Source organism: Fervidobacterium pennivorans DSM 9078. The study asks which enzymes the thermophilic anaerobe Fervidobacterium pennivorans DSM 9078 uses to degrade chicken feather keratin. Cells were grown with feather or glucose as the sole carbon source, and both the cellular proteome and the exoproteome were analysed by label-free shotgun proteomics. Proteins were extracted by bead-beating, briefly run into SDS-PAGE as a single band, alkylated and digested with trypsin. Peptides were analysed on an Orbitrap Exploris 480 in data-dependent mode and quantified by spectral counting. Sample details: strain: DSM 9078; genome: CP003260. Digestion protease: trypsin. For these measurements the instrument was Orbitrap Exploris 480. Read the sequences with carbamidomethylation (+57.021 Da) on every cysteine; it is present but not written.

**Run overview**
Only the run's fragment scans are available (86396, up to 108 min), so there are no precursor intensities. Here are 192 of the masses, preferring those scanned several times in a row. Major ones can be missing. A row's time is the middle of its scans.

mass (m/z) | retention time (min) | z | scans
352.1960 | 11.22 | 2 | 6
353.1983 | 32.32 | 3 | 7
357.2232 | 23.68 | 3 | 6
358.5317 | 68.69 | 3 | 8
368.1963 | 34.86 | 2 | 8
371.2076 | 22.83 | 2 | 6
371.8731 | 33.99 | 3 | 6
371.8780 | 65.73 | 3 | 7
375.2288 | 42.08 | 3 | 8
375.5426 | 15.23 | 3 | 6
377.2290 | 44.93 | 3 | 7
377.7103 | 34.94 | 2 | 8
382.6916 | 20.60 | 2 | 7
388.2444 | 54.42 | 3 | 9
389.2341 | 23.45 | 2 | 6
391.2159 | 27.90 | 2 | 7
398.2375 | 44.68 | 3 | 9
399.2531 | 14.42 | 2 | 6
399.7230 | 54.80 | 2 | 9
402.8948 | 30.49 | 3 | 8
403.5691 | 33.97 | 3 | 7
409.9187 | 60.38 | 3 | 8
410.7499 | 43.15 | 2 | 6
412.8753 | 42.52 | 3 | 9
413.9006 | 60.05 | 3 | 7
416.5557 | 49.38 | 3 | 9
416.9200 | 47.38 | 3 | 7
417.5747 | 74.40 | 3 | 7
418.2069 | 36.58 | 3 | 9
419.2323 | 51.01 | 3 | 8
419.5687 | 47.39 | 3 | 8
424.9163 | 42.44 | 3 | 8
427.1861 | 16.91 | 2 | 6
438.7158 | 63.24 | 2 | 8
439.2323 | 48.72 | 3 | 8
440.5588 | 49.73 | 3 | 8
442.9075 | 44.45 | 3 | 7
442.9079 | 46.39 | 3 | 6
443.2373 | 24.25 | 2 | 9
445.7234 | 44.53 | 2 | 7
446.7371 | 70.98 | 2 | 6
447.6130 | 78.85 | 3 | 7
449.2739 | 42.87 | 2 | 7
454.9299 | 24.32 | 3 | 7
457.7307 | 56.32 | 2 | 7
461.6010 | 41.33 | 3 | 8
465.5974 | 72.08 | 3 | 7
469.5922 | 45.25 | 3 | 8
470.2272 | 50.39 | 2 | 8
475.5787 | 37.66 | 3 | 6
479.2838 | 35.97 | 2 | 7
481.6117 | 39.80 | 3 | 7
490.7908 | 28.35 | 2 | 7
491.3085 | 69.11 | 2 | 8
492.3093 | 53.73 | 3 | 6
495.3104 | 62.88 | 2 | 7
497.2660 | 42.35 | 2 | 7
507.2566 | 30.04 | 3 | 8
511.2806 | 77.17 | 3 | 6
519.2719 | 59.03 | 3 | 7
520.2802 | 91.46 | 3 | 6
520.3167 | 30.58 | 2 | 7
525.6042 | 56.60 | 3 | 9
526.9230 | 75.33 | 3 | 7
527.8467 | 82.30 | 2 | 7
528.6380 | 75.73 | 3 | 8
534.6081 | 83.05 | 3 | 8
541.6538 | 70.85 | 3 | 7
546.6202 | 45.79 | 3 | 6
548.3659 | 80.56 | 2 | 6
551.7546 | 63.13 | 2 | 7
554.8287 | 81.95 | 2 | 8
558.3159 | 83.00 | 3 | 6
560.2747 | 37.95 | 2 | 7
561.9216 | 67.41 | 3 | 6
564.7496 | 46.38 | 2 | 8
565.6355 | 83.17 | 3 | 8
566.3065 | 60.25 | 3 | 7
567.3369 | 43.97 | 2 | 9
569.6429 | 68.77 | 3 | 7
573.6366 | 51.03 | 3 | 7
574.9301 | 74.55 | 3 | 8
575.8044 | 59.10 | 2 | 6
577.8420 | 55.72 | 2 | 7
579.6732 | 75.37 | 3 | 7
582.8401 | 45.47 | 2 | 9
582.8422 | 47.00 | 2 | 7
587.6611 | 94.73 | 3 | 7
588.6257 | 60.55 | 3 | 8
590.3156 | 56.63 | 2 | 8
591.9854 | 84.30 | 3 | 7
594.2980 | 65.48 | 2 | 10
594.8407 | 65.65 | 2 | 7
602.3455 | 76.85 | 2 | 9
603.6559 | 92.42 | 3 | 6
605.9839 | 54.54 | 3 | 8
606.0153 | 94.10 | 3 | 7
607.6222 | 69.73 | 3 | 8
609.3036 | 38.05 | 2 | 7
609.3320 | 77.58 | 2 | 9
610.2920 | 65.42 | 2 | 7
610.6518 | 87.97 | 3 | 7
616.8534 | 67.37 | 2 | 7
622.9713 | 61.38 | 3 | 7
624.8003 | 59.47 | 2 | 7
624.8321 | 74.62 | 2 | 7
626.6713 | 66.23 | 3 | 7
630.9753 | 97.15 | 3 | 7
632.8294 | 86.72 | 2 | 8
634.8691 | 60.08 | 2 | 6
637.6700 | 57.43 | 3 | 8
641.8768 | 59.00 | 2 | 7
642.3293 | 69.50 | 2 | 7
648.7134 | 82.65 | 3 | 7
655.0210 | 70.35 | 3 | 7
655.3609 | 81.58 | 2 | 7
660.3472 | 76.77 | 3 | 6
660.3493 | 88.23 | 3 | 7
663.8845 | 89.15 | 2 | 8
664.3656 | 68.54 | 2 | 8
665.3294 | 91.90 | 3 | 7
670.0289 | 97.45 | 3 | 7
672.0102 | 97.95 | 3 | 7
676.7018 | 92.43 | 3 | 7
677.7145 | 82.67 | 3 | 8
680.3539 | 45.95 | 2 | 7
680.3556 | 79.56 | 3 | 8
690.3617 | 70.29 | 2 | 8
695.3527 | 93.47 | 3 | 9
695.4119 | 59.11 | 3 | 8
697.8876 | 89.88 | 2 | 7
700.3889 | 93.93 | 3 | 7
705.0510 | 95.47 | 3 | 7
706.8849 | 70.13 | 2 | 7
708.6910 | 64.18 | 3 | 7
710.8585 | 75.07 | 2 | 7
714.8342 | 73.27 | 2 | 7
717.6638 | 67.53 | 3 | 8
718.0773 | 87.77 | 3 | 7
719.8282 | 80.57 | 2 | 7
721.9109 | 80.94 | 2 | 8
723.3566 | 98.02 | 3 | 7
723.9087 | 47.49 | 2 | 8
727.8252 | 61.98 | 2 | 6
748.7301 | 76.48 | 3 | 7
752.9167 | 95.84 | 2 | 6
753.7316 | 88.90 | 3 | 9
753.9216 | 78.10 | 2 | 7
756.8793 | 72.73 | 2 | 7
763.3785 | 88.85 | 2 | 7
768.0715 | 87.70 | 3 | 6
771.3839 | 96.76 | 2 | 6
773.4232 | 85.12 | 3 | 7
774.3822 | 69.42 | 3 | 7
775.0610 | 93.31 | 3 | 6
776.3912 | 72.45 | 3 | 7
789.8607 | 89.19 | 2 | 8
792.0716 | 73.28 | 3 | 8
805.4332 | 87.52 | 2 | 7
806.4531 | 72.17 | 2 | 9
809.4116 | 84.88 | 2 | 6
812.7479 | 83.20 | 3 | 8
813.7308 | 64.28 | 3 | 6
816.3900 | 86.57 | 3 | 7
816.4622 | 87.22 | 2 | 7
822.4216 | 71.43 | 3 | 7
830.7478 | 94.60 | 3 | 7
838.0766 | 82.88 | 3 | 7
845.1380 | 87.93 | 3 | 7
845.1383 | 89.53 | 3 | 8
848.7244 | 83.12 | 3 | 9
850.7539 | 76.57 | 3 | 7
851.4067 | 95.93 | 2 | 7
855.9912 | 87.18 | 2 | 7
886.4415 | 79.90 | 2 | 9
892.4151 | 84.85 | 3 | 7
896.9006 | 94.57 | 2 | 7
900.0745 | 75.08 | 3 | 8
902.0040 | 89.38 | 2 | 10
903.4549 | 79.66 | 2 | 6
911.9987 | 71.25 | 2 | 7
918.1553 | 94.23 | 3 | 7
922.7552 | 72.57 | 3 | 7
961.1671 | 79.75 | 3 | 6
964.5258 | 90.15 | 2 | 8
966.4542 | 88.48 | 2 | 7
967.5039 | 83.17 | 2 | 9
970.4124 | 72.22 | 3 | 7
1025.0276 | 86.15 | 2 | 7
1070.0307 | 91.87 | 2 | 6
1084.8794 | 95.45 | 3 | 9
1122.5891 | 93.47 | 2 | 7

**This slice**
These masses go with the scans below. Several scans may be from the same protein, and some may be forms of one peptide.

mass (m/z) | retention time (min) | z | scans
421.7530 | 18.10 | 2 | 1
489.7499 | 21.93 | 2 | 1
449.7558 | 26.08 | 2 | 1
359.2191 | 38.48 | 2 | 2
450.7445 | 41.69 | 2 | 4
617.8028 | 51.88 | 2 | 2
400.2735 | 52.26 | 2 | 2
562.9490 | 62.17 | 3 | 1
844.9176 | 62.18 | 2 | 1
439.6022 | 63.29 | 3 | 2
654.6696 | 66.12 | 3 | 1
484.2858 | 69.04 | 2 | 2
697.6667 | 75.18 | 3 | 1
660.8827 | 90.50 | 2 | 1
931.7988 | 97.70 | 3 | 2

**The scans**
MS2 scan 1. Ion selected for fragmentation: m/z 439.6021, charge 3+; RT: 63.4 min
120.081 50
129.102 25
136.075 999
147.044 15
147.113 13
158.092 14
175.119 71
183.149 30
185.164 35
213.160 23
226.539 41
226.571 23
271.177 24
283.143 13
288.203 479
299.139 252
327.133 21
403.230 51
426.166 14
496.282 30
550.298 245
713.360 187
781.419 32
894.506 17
Sequence: unassigned

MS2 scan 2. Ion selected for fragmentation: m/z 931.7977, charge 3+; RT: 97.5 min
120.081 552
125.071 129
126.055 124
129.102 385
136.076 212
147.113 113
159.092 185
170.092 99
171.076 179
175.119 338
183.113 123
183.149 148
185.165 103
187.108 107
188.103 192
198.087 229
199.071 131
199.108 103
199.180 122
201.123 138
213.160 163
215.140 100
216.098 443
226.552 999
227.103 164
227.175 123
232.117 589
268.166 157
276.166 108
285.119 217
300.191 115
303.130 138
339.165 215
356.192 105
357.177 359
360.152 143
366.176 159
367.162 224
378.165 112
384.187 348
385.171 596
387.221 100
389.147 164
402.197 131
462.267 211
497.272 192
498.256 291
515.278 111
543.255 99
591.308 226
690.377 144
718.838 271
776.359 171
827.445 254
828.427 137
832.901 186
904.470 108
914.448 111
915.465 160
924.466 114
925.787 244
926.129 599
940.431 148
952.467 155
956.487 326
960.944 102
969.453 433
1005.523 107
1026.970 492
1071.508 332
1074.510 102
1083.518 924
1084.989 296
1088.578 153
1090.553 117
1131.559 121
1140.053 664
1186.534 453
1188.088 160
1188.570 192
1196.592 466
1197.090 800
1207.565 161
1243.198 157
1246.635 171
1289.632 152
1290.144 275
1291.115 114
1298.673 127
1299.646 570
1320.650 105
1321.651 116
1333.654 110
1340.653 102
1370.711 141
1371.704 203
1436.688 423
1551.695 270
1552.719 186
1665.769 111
Sequence: QSSVLILDCLLDHLDDEHVESVTR
How sure: secure
Lower-ranked matches: none in contention
Protein: ABC-type cobalamin/Fe3+-siderophore transport system, ATPase component (Ferpe_1081, H9UCE3)
Peaks accounted for: y(1) at 175.12, y(2) at 276.17, y(4) at 462.27, y(5) at 591.31, y(6) at 690.38, y(7) at 827.45, y(8) at 956.49, y(9) at 1071.51, y(10) at 1186.53, y(12) at 1436.69, y(12)++ at 718.84, y(13) at 1551.70, y(13)++ at 776.36, y(14)++ at 832.90, y(16)++ at 969.45, y(17)++ at 1026.97, y(18)++ at 1083.52, y(19)++ at 1140.05, y(20)++ at 1196.59, y(22)++ at 1289.63, b(2) at 216.10, b(3) at 303.13, b(4) at 402.20, b(5) at 515.28, y(16)-NH3++ at 960.94, y(18)-H2O++ at 1074.51, y(19)-NH3++ at 1131.56, y(20)-NH3++ at 1188.09, b(2)-H2O at 198.09, b(2)-NH3 at 199.07, b(3)-H2O at 285.12, b(4)-H2O at 384.19, b(4)-NH3 at 385.17, b(5)-H2O at 497.27, b(5)-NH3 at 498.26, b(12)-NH3 at 1340.65, a(2) at 188.10, prec-H2O+++ at 925.79, prec-NH3+++ at 926.13, VT-H2O internal at 183.11, VL-CO internal at 185.17, SV internal at 187.11, LI-CO internal at 199.18, VT internal at 201.12, VL internal at 213.16, LI internal at 227.18, SVL internal at 300.19, LDH internal at 366.18, LDC internal at 389.15, y(20)++ isotope at 1197.09, y(22)++ isotope at 1290.14

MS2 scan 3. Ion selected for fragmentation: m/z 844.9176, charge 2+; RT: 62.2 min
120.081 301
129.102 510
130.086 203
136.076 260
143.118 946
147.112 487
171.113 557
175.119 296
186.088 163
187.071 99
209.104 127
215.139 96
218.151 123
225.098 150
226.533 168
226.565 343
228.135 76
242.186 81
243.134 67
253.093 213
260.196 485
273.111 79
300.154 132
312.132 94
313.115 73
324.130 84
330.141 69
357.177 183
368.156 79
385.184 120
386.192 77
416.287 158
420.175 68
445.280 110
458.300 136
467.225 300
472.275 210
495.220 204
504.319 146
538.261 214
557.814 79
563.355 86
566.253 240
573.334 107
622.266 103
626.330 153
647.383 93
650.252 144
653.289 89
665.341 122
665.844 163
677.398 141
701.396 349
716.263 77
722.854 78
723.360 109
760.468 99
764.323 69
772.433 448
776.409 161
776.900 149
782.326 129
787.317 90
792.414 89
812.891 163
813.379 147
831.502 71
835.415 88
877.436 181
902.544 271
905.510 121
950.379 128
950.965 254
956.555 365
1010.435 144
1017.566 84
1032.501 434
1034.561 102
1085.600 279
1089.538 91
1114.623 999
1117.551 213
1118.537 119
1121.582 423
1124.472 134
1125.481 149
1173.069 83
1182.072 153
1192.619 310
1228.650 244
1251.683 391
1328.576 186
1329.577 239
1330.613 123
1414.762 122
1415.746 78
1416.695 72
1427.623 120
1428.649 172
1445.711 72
Sequence: IEDHASELDNFGVLK via the M+2 peak
How sure: probable
Lower-ranked matches: none in contention
Protein: ABC-type cobalamin/Fe3+-siderophore transport system, ATPase component (Ferpe_1081, H9UCE3)
Peaks accounted for: y(1) at 147.11, y(2) at 260.20, y(4) at 416.29, y(5) at 563.36, y(6) at 677.40, y(7) at 792.41, y(8) at 905.51, y(9) at 1034.56, y(10) at 1121.58, y(11) at 1192.62, y(12)++ at 665.34, y(13)++ at 722.85, b(2) at 243.13, b(4) at 495.22, b(5) at 566.25, b(6) at 653.29, b(7) at 782.33, b(9) at 1010.44, b(10) at 1124.47, b(12) at 1328.58, y(1)-H2O at 129.10, y(1)-NH3 at 130.09, y(2)-H2O at 242.19, b(7)-H2O at 764.32, a(2) at 215.14, a(4) at 467.23, a(5) at 538.26, prec-NH3++ at 835.42, DHA internal at 324.13, F immonium at 120.08, y(12)++ isotope at 665.84, y(13)++ isotope at 723.36, b(10) isotope at 1125.48, b(12) isotope at 1329.58

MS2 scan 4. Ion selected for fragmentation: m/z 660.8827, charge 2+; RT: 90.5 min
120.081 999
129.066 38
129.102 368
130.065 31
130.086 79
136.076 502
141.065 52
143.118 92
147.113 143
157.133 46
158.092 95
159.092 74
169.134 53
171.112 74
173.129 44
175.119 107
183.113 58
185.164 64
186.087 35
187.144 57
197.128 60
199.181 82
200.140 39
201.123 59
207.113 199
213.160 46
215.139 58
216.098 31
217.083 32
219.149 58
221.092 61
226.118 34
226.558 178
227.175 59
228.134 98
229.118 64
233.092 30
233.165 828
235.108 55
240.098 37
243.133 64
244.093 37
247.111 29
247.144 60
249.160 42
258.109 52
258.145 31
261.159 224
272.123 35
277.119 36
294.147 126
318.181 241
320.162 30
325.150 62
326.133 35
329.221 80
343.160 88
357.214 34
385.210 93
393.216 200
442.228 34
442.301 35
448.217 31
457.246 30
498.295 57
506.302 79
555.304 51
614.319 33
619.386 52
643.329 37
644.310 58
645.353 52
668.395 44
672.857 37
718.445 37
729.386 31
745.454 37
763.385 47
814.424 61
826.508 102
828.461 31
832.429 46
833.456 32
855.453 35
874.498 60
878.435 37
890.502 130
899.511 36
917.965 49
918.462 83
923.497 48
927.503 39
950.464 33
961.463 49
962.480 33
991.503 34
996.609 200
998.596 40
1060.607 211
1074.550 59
Sequence: FIGLGDVLIVM[Oxidation]K
How sure: secure
Lower-ranked matches: none in contention
Protein: ABC-type cobalamin/Fe3+-siderophore transport system, ATPase component (Ferpe_1081, H9UCE3)
Peaks accounted for: y(1) at 147.11, y(2) at 294.15, y(3) at 393.22, y(4) at 506.30, y(5) at 619.39, y(8) at 890.50, y(10) at 1060.61, b(2) at 261.16, b(3) at 318.18, y(1)-H2O at 129.10, y(1)-NH3 at 130.09, y(2)-NH3 at 277.12, y(3)-CH4SO at 329.22, y(4)-CH4SO at 442.30, y(8)-CH4SO at 826.51, y(10)-CH4SO at 996.61, a(2) at 233.17, GLG internal at 228.13, GDV internal at 272.12, GLGD internal at 343.16, LGDV internal at 385.21, F immonium at 120.08

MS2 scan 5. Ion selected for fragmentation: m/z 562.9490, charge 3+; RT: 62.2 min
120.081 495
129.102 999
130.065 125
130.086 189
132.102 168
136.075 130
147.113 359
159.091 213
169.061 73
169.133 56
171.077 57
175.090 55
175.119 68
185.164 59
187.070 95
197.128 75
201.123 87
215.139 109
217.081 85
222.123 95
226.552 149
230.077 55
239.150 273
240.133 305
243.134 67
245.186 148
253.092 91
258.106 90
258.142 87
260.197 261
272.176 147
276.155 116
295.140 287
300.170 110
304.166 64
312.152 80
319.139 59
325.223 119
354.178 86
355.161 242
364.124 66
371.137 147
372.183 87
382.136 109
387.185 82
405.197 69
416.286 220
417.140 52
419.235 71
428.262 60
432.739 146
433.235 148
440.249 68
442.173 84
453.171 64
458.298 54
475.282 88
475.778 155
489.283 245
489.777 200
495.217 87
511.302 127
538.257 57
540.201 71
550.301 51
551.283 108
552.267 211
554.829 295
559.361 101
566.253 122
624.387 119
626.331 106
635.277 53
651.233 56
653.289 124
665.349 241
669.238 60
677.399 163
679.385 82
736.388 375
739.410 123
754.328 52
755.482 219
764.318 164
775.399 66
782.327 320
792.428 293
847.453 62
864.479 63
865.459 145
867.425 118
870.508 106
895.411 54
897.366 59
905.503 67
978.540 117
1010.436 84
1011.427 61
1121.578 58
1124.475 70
Sequence: IEDHASELDNFGVLK
How sure: secure
Lower-ranked matches: none in contention
Protein: ABC-type cobalamin/Fe3+-siderophore transport system, ATPase component (Ferpe_1081, H9UCE3)
Peaks accounted for: y(1) at 147.11, y(2) at 260.20, y(4) at 416.29, y(6) at 677.40, y(7) at 792.43, y(8) at 905.50, y(10) at 1121.58, y(12)++ at 665.35, b(2) at 243.13, b(4) at 495.22, b(5) at 566.25, b(6) at 653.29, b(7) at 782.33, b(8) at 895.41, b(9) at 1010.44, b(10) at 1124.48, y(1)-H2O at 129.10, y(1)-NH3 at 130.09, y(7)-NH3 at 775.40, b(6)-H2O at 635.28, b(7)-H2O at 764.32, a(2) at 215.14, a(5) at 538.26, FGV internal at 304.17, NFG internal at 319.14, EDH-H2O internal at 364.12, EDH internal at 382.14, EDHA internal at 453.17, F immonium at 120.08
Probably co-isolated: EGAMALFEEK, charge 2, m/z 562.77; its peaks: b(2) at 187.07, b(3) at 258.11, y(2) at 276.16, y(3) at 405.20, y(4) at 552.27, y(6) at 736.39, y(7) at 867.43

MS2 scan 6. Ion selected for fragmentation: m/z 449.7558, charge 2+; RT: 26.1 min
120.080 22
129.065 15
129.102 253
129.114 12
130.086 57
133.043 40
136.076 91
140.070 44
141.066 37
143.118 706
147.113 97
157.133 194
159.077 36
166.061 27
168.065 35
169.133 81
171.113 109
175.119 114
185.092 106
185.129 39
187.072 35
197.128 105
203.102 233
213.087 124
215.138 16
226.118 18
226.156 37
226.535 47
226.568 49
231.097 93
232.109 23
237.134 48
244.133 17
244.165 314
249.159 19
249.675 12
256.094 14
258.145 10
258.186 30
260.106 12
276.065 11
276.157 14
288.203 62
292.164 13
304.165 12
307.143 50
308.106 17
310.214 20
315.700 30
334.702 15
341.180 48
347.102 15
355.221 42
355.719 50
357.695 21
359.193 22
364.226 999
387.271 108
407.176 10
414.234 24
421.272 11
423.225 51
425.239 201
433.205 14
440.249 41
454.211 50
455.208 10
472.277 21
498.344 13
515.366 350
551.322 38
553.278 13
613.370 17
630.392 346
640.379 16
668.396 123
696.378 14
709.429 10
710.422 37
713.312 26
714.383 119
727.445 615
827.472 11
Sequence: ALYKFEK
How sure: probable
Lower-ranked matches: none in contention
Protein: ABC-type cobalamin/Fe3+-siderophore transport system, ATPase component (Ferpe_1081, H9UCE3)
Peaks accounted for: y(1) at 147.11, y(2) at 276.16, y(3) at 423.23, y(4) at 551.32, y(5) at 714.38, y(5)++ at 357.70, y(6) at 827.47, y(6)++ at 414.23, b(2) at 185.13, y(1)-H2O at 129.10, y(1)-NH3 at 130.09, y(2)-H2O at 258.15, y(5)-H2O at 696.38, a(2) at 157.13, F immonium at 120.08, Y immonium at 136.08
Probably co-isolated: ADCVFCK, charge 2, m/z 450.19; its peaks: b(2) at 187.07, y(2) at 307.14, b(3) at 347.10, y(3) at 454.21, y(4) at 553.28, y(5) at 713.31

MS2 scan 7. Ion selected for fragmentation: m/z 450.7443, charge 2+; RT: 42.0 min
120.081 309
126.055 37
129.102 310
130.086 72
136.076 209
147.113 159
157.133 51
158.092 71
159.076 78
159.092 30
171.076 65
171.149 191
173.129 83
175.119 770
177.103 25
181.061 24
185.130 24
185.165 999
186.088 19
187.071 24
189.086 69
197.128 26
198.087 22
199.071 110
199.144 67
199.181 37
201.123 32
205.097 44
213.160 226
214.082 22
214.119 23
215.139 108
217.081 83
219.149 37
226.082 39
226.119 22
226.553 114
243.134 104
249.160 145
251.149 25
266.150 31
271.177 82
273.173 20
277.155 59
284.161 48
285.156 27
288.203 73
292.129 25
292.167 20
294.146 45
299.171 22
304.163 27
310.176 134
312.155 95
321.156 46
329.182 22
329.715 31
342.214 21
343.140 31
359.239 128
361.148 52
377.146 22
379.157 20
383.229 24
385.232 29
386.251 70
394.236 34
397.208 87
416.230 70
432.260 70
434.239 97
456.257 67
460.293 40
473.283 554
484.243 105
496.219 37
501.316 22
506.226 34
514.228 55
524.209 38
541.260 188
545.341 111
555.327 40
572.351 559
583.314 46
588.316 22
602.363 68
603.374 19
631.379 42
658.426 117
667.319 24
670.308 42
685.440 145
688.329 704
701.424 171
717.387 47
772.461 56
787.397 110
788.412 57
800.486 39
Sequence: LVFGSSYK
How sure: secure
Lower-ranked matches: none in contention
Protein: ABC-type cobalamin/Fe3+-siderophore transport system, ATPase component (Ferpe_1081, H9UCE3)
Peaks accounted for: y(1) at 147.11, y(2) at 310.18, y(3) at 397.21, y(4) at 484.24, y(5) at 541.26, y(6) at 688.33, y(7) at 787.40, b(2) at 213.16, y(1)-H2O at 129.10, y(1)-NH3 at 130.09, y(2)-H2O at 292.17, b(3)-H2O at 342.21, a(2) at 185.17, FGS internal at 292.13, VFG internal at 304.16, F immonium at 120.08, Y immonium at 136.08
Probably co-isolated: ESIVNAIR, charge 2, m/z 451.26; its peaks: y(1) at 175.12, b(2) at 217.08, y(2) at 288.20, y(3) at 359.24, y(4) at 473.28, y(5) at 572.35, y(6) at 685.44

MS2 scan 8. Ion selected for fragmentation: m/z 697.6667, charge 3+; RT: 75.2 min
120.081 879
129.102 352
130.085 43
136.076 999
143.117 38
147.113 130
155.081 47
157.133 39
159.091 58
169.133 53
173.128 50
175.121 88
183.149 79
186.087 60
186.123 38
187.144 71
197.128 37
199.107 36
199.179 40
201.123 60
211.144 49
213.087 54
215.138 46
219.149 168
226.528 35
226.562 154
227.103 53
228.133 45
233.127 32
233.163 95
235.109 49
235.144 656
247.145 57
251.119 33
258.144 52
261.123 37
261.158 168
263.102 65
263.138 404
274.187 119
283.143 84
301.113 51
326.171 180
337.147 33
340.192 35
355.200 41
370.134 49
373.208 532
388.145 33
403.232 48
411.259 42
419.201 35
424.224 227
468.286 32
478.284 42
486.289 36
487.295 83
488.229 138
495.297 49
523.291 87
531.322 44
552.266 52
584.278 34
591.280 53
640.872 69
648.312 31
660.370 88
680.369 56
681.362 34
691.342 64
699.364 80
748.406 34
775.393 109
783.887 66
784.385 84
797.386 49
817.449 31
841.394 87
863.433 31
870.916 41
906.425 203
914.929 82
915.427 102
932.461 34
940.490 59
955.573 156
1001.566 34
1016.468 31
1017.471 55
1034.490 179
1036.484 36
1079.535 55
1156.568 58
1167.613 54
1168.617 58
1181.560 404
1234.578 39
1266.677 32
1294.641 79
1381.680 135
Sequence: VYFDGQSIFQMDEKEVR
How sure: secure
Lower-ranked matches: none in contention
Protein: ABC-type cobalamin/Fe3+-siderophore transport system, ATPase component (Ferpe_1081, H9UCE3)
Peaks accounted for: y(1) at 175.12, y(2) at 274.19, y(3) at 403.23, y(4) at 531.32, y(5) at 660.37, y(6) at 775.39, y(7) at 906.43, y(8) at 1034.49, y(9) at 1181.56, y(9)++ at 591.28, y(10) at 1294.64, y(11) at 1381.68, y(11)++ at 691.34, y(13)++ at 783.89, y(14)++ at 841.39, y(15)++ at 914.93, b(2) at 263.14, y(8)-H2O at 1016.47, y(8)-NH3 at 1017.47, a(2) at 235.14, SI-CO internal at 173.13, GQ internal at 186.09, SI internal at 201.12, IF-CO internal at 233.16, FD-CO internal at 235.11, EK internal at 258.14, IF internal at 261.16, FD internal at 263.10, DGQ internal at 301.11, DGQS internal at 388.15, F immonium at 120.08, Y immonium at 136.08, y(13)++ isotope at 784.39, y(15)++ isotope at 915.43

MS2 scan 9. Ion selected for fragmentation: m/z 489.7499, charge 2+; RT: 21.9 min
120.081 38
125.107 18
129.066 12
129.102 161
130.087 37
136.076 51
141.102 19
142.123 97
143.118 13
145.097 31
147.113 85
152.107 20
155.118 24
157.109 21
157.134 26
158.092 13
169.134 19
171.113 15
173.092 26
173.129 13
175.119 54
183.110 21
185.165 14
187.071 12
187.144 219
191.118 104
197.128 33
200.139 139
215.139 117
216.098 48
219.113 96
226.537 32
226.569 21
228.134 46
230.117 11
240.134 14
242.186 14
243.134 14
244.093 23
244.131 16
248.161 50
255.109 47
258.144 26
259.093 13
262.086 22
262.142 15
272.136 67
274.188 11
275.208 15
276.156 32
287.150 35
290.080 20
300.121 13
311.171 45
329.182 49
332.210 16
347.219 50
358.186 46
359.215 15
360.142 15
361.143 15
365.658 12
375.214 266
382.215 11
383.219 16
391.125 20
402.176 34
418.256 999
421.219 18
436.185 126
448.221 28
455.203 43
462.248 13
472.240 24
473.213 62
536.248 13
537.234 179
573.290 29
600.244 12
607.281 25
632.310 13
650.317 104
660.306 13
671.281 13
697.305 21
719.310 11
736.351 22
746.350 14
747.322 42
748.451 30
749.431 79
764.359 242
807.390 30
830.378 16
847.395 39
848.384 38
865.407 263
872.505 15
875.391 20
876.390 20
Sequence: ITNLTCEK
How sure: secure
Lower-ranked matches: none in contention
Protein: ABC-type cobalamin/Fe3+-siderophore transport system, ATPase component (Ferpe_1081, H9UCE3)
Peaks accounted for: y(1) at 147.11, y(2) at 276.16, y(3) at 436.19, y(4) at 537.23, y(5) at 650.32, y(6) at 764.36, y(7) at 865.41, b(2) at 215.14, b(3) at 329.18, y(1)-H2O at 129.10, y(1)-NH3 at 130.09, y(2)-H2O at 258.14, y(5)-H2O at 632.31, y(6)-H2O at 746.35, y(7)-H2O at 847.40, y(7)-NH3 at 848.38, b(2)-H2O at 197.13, b(3)-H2O at 311.17, a(2) at 187.14, TCE internal at 391.13
Probably co-isolated: TAAYGHFGR, charge 2, m/z 490.24; its peaks: b(2) at 173.09, y(1) at 175.12, b(3) at 244.13, y(5) at 573.29, y(6) at 736.35, y(7) at 807.39

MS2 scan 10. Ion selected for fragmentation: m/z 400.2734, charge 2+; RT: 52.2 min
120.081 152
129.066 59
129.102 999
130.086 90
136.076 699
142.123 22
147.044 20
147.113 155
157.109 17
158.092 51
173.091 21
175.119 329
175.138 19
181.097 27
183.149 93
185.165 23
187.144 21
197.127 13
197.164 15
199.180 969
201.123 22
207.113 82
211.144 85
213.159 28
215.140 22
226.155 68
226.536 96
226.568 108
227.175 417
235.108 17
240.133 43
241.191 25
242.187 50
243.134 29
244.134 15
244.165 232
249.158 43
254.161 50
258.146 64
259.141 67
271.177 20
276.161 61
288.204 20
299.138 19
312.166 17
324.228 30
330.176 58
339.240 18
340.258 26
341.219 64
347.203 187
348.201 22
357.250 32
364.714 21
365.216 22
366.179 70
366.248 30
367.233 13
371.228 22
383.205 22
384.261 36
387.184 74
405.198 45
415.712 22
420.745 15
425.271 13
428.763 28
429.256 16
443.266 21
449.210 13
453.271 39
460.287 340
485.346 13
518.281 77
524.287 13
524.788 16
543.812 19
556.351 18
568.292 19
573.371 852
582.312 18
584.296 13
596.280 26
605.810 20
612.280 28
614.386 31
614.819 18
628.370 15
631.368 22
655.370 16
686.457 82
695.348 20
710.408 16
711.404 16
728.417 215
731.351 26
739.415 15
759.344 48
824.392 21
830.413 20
Sequence: LIILATR
How sure: probable
Lower-ranked matches: none in contention
Protein: ABC-type cobalamin/Fe3+-siderophore transport system, ATPase component (Ferpe_1081, H9UCE3)
Peaks accounted for: y(1) at 175.12, y(3) at 347.20, y(4) at 460.29, y(5) at 573.37, y(6) at 686.46, b(2) at 227.18, b(3) at 340.26, y(1)-H2O at 157.11, y(1)-NH3 at 158.09, y(2)-NH3 at 259.14, y(3)-NH3 at 330.18, a(2) at 199.18, AT internal at 173.09
Probably co-isolated: LLIKPIIEEK, charge 3, m/z 399.26; its peaks: y(1) at 147.11, y(3) at 405.20, y(4) at 518.28, y(5) at 631.37, y(6) at 728.42

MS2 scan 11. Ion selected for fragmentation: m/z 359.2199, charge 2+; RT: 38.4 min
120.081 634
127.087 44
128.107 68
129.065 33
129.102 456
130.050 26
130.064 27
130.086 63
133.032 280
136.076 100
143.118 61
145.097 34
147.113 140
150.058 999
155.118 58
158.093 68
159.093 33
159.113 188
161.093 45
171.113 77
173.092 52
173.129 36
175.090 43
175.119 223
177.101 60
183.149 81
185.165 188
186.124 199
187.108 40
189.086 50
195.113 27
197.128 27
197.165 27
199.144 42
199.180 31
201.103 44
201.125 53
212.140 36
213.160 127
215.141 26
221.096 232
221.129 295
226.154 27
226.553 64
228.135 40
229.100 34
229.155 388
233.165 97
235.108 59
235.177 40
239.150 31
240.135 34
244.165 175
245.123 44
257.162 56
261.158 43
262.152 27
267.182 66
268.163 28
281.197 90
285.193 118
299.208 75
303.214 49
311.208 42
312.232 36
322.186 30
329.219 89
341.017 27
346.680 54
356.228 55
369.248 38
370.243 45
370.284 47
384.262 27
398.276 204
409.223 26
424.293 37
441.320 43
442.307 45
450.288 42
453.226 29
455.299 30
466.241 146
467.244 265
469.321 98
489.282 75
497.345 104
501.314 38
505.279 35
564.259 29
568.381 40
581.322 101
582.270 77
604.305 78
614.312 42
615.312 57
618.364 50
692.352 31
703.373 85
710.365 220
Sequence: no reliable match

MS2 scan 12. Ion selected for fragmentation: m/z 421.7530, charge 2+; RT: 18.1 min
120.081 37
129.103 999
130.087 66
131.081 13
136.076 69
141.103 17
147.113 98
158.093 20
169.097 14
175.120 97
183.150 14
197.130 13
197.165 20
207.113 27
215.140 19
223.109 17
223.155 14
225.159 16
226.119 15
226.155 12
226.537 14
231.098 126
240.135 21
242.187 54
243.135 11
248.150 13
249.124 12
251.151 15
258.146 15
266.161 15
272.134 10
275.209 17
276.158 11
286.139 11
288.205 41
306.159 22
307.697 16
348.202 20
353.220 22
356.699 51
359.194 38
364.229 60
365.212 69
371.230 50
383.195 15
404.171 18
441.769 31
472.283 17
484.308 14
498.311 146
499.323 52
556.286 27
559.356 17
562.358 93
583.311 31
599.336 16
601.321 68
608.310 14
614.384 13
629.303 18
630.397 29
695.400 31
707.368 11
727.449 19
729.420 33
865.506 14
Sequence: IKEVEPK
How sure: favoured
Lower-ranked matches: none in contention
Protein: ATP-dependent protease ATPase subunit HslU (hslU, H9UA01), if the peptide is right
Peaks accounted for: y(1) at 147.11, y(4) at 472.28, y(5) at 601.32, y(6) at 729.42, y(6)++ at 365.21, b(2) at 242.19, b(3) at 371.23, b(5) at 599.34, y(1)-H2O at 129.10, y(1)-NH3 at 130.09, y(2)-H2O at 226.16, y(5)-H2O at 583.31, y(6)-NH3++ at 356.70, b(2)-NH3 at 225.16, b(3)-H2O at 353.22

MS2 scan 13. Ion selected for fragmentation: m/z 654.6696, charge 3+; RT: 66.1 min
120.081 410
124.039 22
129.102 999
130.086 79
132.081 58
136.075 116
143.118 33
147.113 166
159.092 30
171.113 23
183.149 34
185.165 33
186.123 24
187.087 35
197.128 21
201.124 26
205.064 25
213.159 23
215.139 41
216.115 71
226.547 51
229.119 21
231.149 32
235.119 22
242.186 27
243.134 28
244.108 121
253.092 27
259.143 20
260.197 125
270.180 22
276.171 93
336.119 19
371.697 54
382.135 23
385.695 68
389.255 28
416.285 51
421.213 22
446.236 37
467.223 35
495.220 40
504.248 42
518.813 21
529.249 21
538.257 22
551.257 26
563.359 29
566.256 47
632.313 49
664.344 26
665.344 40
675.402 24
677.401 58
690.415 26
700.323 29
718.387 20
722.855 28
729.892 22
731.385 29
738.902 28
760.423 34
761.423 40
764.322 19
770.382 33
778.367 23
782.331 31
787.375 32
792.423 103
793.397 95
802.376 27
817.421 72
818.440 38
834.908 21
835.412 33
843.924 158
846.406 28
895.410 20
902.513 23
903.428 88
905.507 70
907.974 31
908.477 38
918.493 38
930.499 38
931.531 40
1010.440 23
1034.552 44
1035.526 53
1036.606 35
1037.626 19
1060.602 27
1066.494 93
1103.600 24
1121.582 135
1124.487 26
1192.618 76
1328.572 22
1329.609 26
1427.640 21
Compared with scan 5, this peptide measures about 275.16 Da heavier. Shared peaks include scan 5's y(1), y(2), y(4), y(6), y(7), y(8), y(10) and y(12)++. Shifted by that mass: that scan's b(4) to 770.38 (b(6) here).
Sequence: FKIEDHASELDNFGVLK
How sure: secure
Lower-ranked matches: none in contention
Protein: ABC-type cobalamin/Fe3+-siderophore transport system, ATPase component (Ferpe_1081, H9UCE3)
Peaks accounted for: y(1) at 147.11, y(2) at 260.20, y(4) at 416.29, y(5) at 563.36, y(6) at 677.40, y(7) at 792.42, y(8) at 905.51, y(9) at 1034.55, y(10) at 1121.58, y(11) at 1192.62, y(12)++ at 665.34, y(13)++ at 722.86, y(14)++ at 787.38, y(15)++ at 843.92, y(16)++ at 907.97, b(2) at 276.17, b(3) at 389.26, b(6) at 770.38, b(6)++ at 385.70, b(7)++ at 421.21, b(9)++ at 529.25, b(12)++ at 700.32, b(14)++ at 802.38, y(1)-H2O at 129.10, y(1)-NH3 at 130.09, y(2)-H2O at 242.19, y(14)-H2O++ at 778.37, y(15)-H2O++ at 834.91, y(15)-NH3++ at 835.41, b(2)-NH3 at 259.14, b(3)-H2O++ at 186.12, GVL internal at 270.18, EDH internal at 382.14, IEDH internal at 495.22, F immonium at 120.08, y(16)++ isotope at 908.48

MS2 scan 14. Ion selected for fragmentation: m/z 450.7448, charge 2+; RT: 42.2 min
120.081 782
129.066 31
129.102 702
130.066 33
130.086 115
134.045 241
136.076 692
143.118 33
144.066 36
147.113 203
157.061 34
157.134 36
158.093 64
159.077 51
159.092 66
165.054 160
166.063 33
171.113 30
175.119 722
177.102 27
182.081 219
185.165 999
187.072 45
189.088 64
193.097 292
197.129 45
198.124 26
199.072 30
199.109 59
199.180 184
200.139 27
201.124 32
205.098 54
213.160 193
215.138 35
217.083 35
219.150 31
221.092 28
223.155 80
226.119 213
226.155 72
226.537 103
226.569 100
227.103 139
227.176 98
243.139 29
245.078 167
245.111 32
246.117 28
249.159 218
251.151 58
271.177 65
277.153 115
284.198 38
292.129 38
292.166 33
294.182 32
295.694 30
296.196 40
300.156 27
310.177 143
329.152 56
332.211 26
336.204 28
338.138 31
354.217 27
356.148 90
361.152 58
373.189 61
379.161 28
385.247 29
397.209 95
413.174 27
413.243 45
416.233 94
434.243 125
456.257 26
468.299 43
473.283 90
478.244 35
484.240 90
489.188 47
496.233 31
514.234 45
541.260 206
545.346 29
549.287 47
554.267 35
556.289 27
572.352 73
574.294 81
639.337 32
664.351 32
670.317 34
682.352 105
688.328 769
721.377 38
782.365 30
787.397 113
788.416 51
Same precursor as scan 7 and at about the same time. Recurring here: that scan's b(2), y(1), y(2), y(3), y(4), y(5), y(6) and y(7).
Sequence: LVFGSSYK
How sure: secure
Lower-ranked matches: none in contention
Protein: ABC-type cobalamin/Fe3+-siderophore transport system, ATPase component (Ferpe_1081, H9UCE3)
Peaks accounted for: y(1) at 147.11, y(2) at 310.18, y(3) at 397.21, y(4) at 484.24, y(5) at 541.26, y(6) at 688.33, y(7) at 787.40, b(2) at 213.16, y(1)-H2O at 129.10, y(1)-NH3 at 130.09, y(2)-H2O at 292.17, y(6)-H2O at 670.32, a(2) at 185.17, FGS internal at 292.13, FGSS internal at 379.16, F immonium at 120.08, Y immonium at 136.08

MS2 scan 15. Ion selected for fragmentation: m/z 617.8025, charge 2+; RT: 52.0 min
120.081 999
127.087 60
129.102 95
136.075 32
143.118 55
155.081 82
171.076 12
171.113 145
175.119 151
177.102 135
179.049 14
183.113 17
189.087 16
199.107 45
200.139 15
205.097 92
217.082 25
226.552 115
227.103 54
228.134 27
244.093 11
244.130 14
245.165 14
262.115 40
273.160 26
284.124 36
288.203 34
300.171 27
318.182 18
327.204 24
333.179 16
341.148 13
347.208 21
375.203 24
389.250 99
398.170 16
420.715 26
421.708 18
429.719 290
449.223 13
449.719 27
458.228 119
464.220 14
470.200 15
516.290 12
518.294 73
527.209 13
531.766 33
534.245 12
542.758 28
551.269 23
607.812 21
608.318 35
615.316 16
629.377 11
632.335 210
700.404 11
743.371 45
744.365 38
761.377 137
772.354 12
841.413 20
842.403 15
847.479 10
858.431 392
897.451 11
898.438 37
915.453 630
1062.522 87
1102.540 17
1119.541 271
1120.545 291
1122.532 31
Sequence: not identified
A peptide near this m/z would explain some peaks: IGFGPENETIR, charge 2, m/z 616.82; its peaks: b(2) at 171.11, y(1) at 175.12, y(2) at 288.20, b(3) at 318.18, b(4) at 375.20, y(3) at 389.25, y(4) at 518.29, y(5) at 632.34, y(6) at 761.38, y(7) at 858.43, y(8) at 915.45, y(9) at 1062.52, y(10) at 1119.54

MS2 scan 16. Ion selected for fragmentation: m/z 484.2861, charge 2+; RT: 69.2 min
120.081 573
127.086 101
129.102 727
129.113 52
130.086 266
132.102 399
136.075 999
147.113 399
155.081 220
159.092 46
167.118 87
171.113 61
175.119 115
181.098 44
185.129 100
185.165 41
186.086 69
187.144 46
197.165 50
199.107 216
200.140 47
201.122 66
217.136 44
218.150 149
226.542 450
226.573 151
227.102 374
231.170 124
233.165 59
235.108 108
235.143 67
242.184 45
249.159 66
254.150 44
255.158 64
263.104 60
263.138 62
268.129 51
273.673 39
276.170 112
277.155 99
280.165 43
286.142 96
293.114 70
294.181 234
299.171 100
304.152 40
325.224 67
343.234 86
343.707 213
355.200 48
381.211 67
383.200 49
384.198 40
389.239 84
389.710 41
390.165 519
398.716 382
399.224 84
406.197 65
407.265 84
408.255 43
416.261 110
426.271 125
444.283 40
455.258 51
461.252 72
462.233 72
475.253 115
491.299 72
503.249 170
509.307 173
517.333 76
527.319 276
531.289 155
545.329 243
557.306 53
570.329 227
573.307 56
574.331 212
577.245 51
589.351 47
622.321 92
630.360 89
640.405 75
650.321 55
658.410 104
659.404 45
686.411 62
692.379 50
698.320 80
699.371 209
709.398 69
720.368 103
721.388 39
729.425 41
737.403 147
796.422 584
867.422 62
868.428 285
Sequence: no peptide assigned
A peptide near this m/z would explain some peaks: KLTTTLPEYLFK, charge 3, m/z 485.28; its peaks: y(1) at 147.11, y(2) at 294.18, b(3) at 343.23, y(3) at 407.27, b(4) at 444.28, b(5) at 545.33, y(4) at 570.33, b(6) at 658.41, y(5) at 699.37, y(6) at 796.42

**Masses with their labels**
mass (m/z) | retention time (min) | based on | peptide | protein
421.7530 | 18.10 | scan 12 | IKEVEPK (uncertain) | hslU, if the peptide is right
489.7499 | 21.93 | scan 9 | ITNLTCEK | ABC-type cobalamin/Fe3+-siderophore transport system, ATPase component (H9UCE3)
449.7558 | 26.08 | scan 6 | ALYKFEK | ABC-type cobalamin/Fe3+-siderophore transport system, ATPase component (H9UCE3)
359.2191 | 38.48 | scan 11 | unassigned | -
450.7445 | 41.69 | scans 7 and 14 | LVFGSSYK | ABC-type cobalamin/Fe3+-siderophore transport system, ATPase component (H9UCE3)
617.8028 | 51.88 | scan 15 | unassigned | -
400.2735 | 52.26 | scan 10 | LIILATR | ABC-type cobalamin/Fe3+-siderophore transport system, ATPase component (H9UCE3)
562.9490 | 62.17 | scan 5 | IEDHASELDNFGVLK | ABC-type cobalamin/Fe3+-siderophore transport system, ATPase component (H9UCE3)
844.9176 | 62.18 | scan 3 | IEDHASELDNFGVLK via the M+2 peak | ABC-type cobalamin/Fe3+-siderophore transport system, ATPase component (H9UCE3)
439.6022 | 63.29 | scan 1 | unassigned | -
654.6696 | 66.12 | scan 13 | FKIEDHASELDNFGVLK | ABC-type cobalamin/Fe3+-siderophore transport system, ATPase component (H9UCE3)
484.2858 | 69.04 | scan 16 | unassigned | -
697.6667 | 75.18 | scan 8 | VYFDGQSIFQMDEKEVR | ABC-type cobalamin/Fe3+-siderophore transport system, ATPase component (H9UCE3)
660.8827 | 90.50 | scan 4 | FIGLGDVLIVM[Oxidation]K | ABC-type cobalamin/Fe3+-siderophore transport system, ATPase component (H9UCE3)
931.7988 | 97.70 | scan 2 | QSSVLILDCLLDHLDDEHVESVTR | ABC-type cobalamin/Fe3+-siderophore transport system, ATPase component (H9UCE3)

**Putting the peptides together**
- Scans 2, 3, 4, 5, 6, 7, 8, 9, 10, 13 and 14: 9 peptides of ABC-type cobalamin/Fe3+-siderophore transport system, ATPase component (Ferpe_1081, H9UCE3). These scans cover residues 10-17, 75-91, 116-147, 170-193, 203-209 and 214-225 of its 242 residues.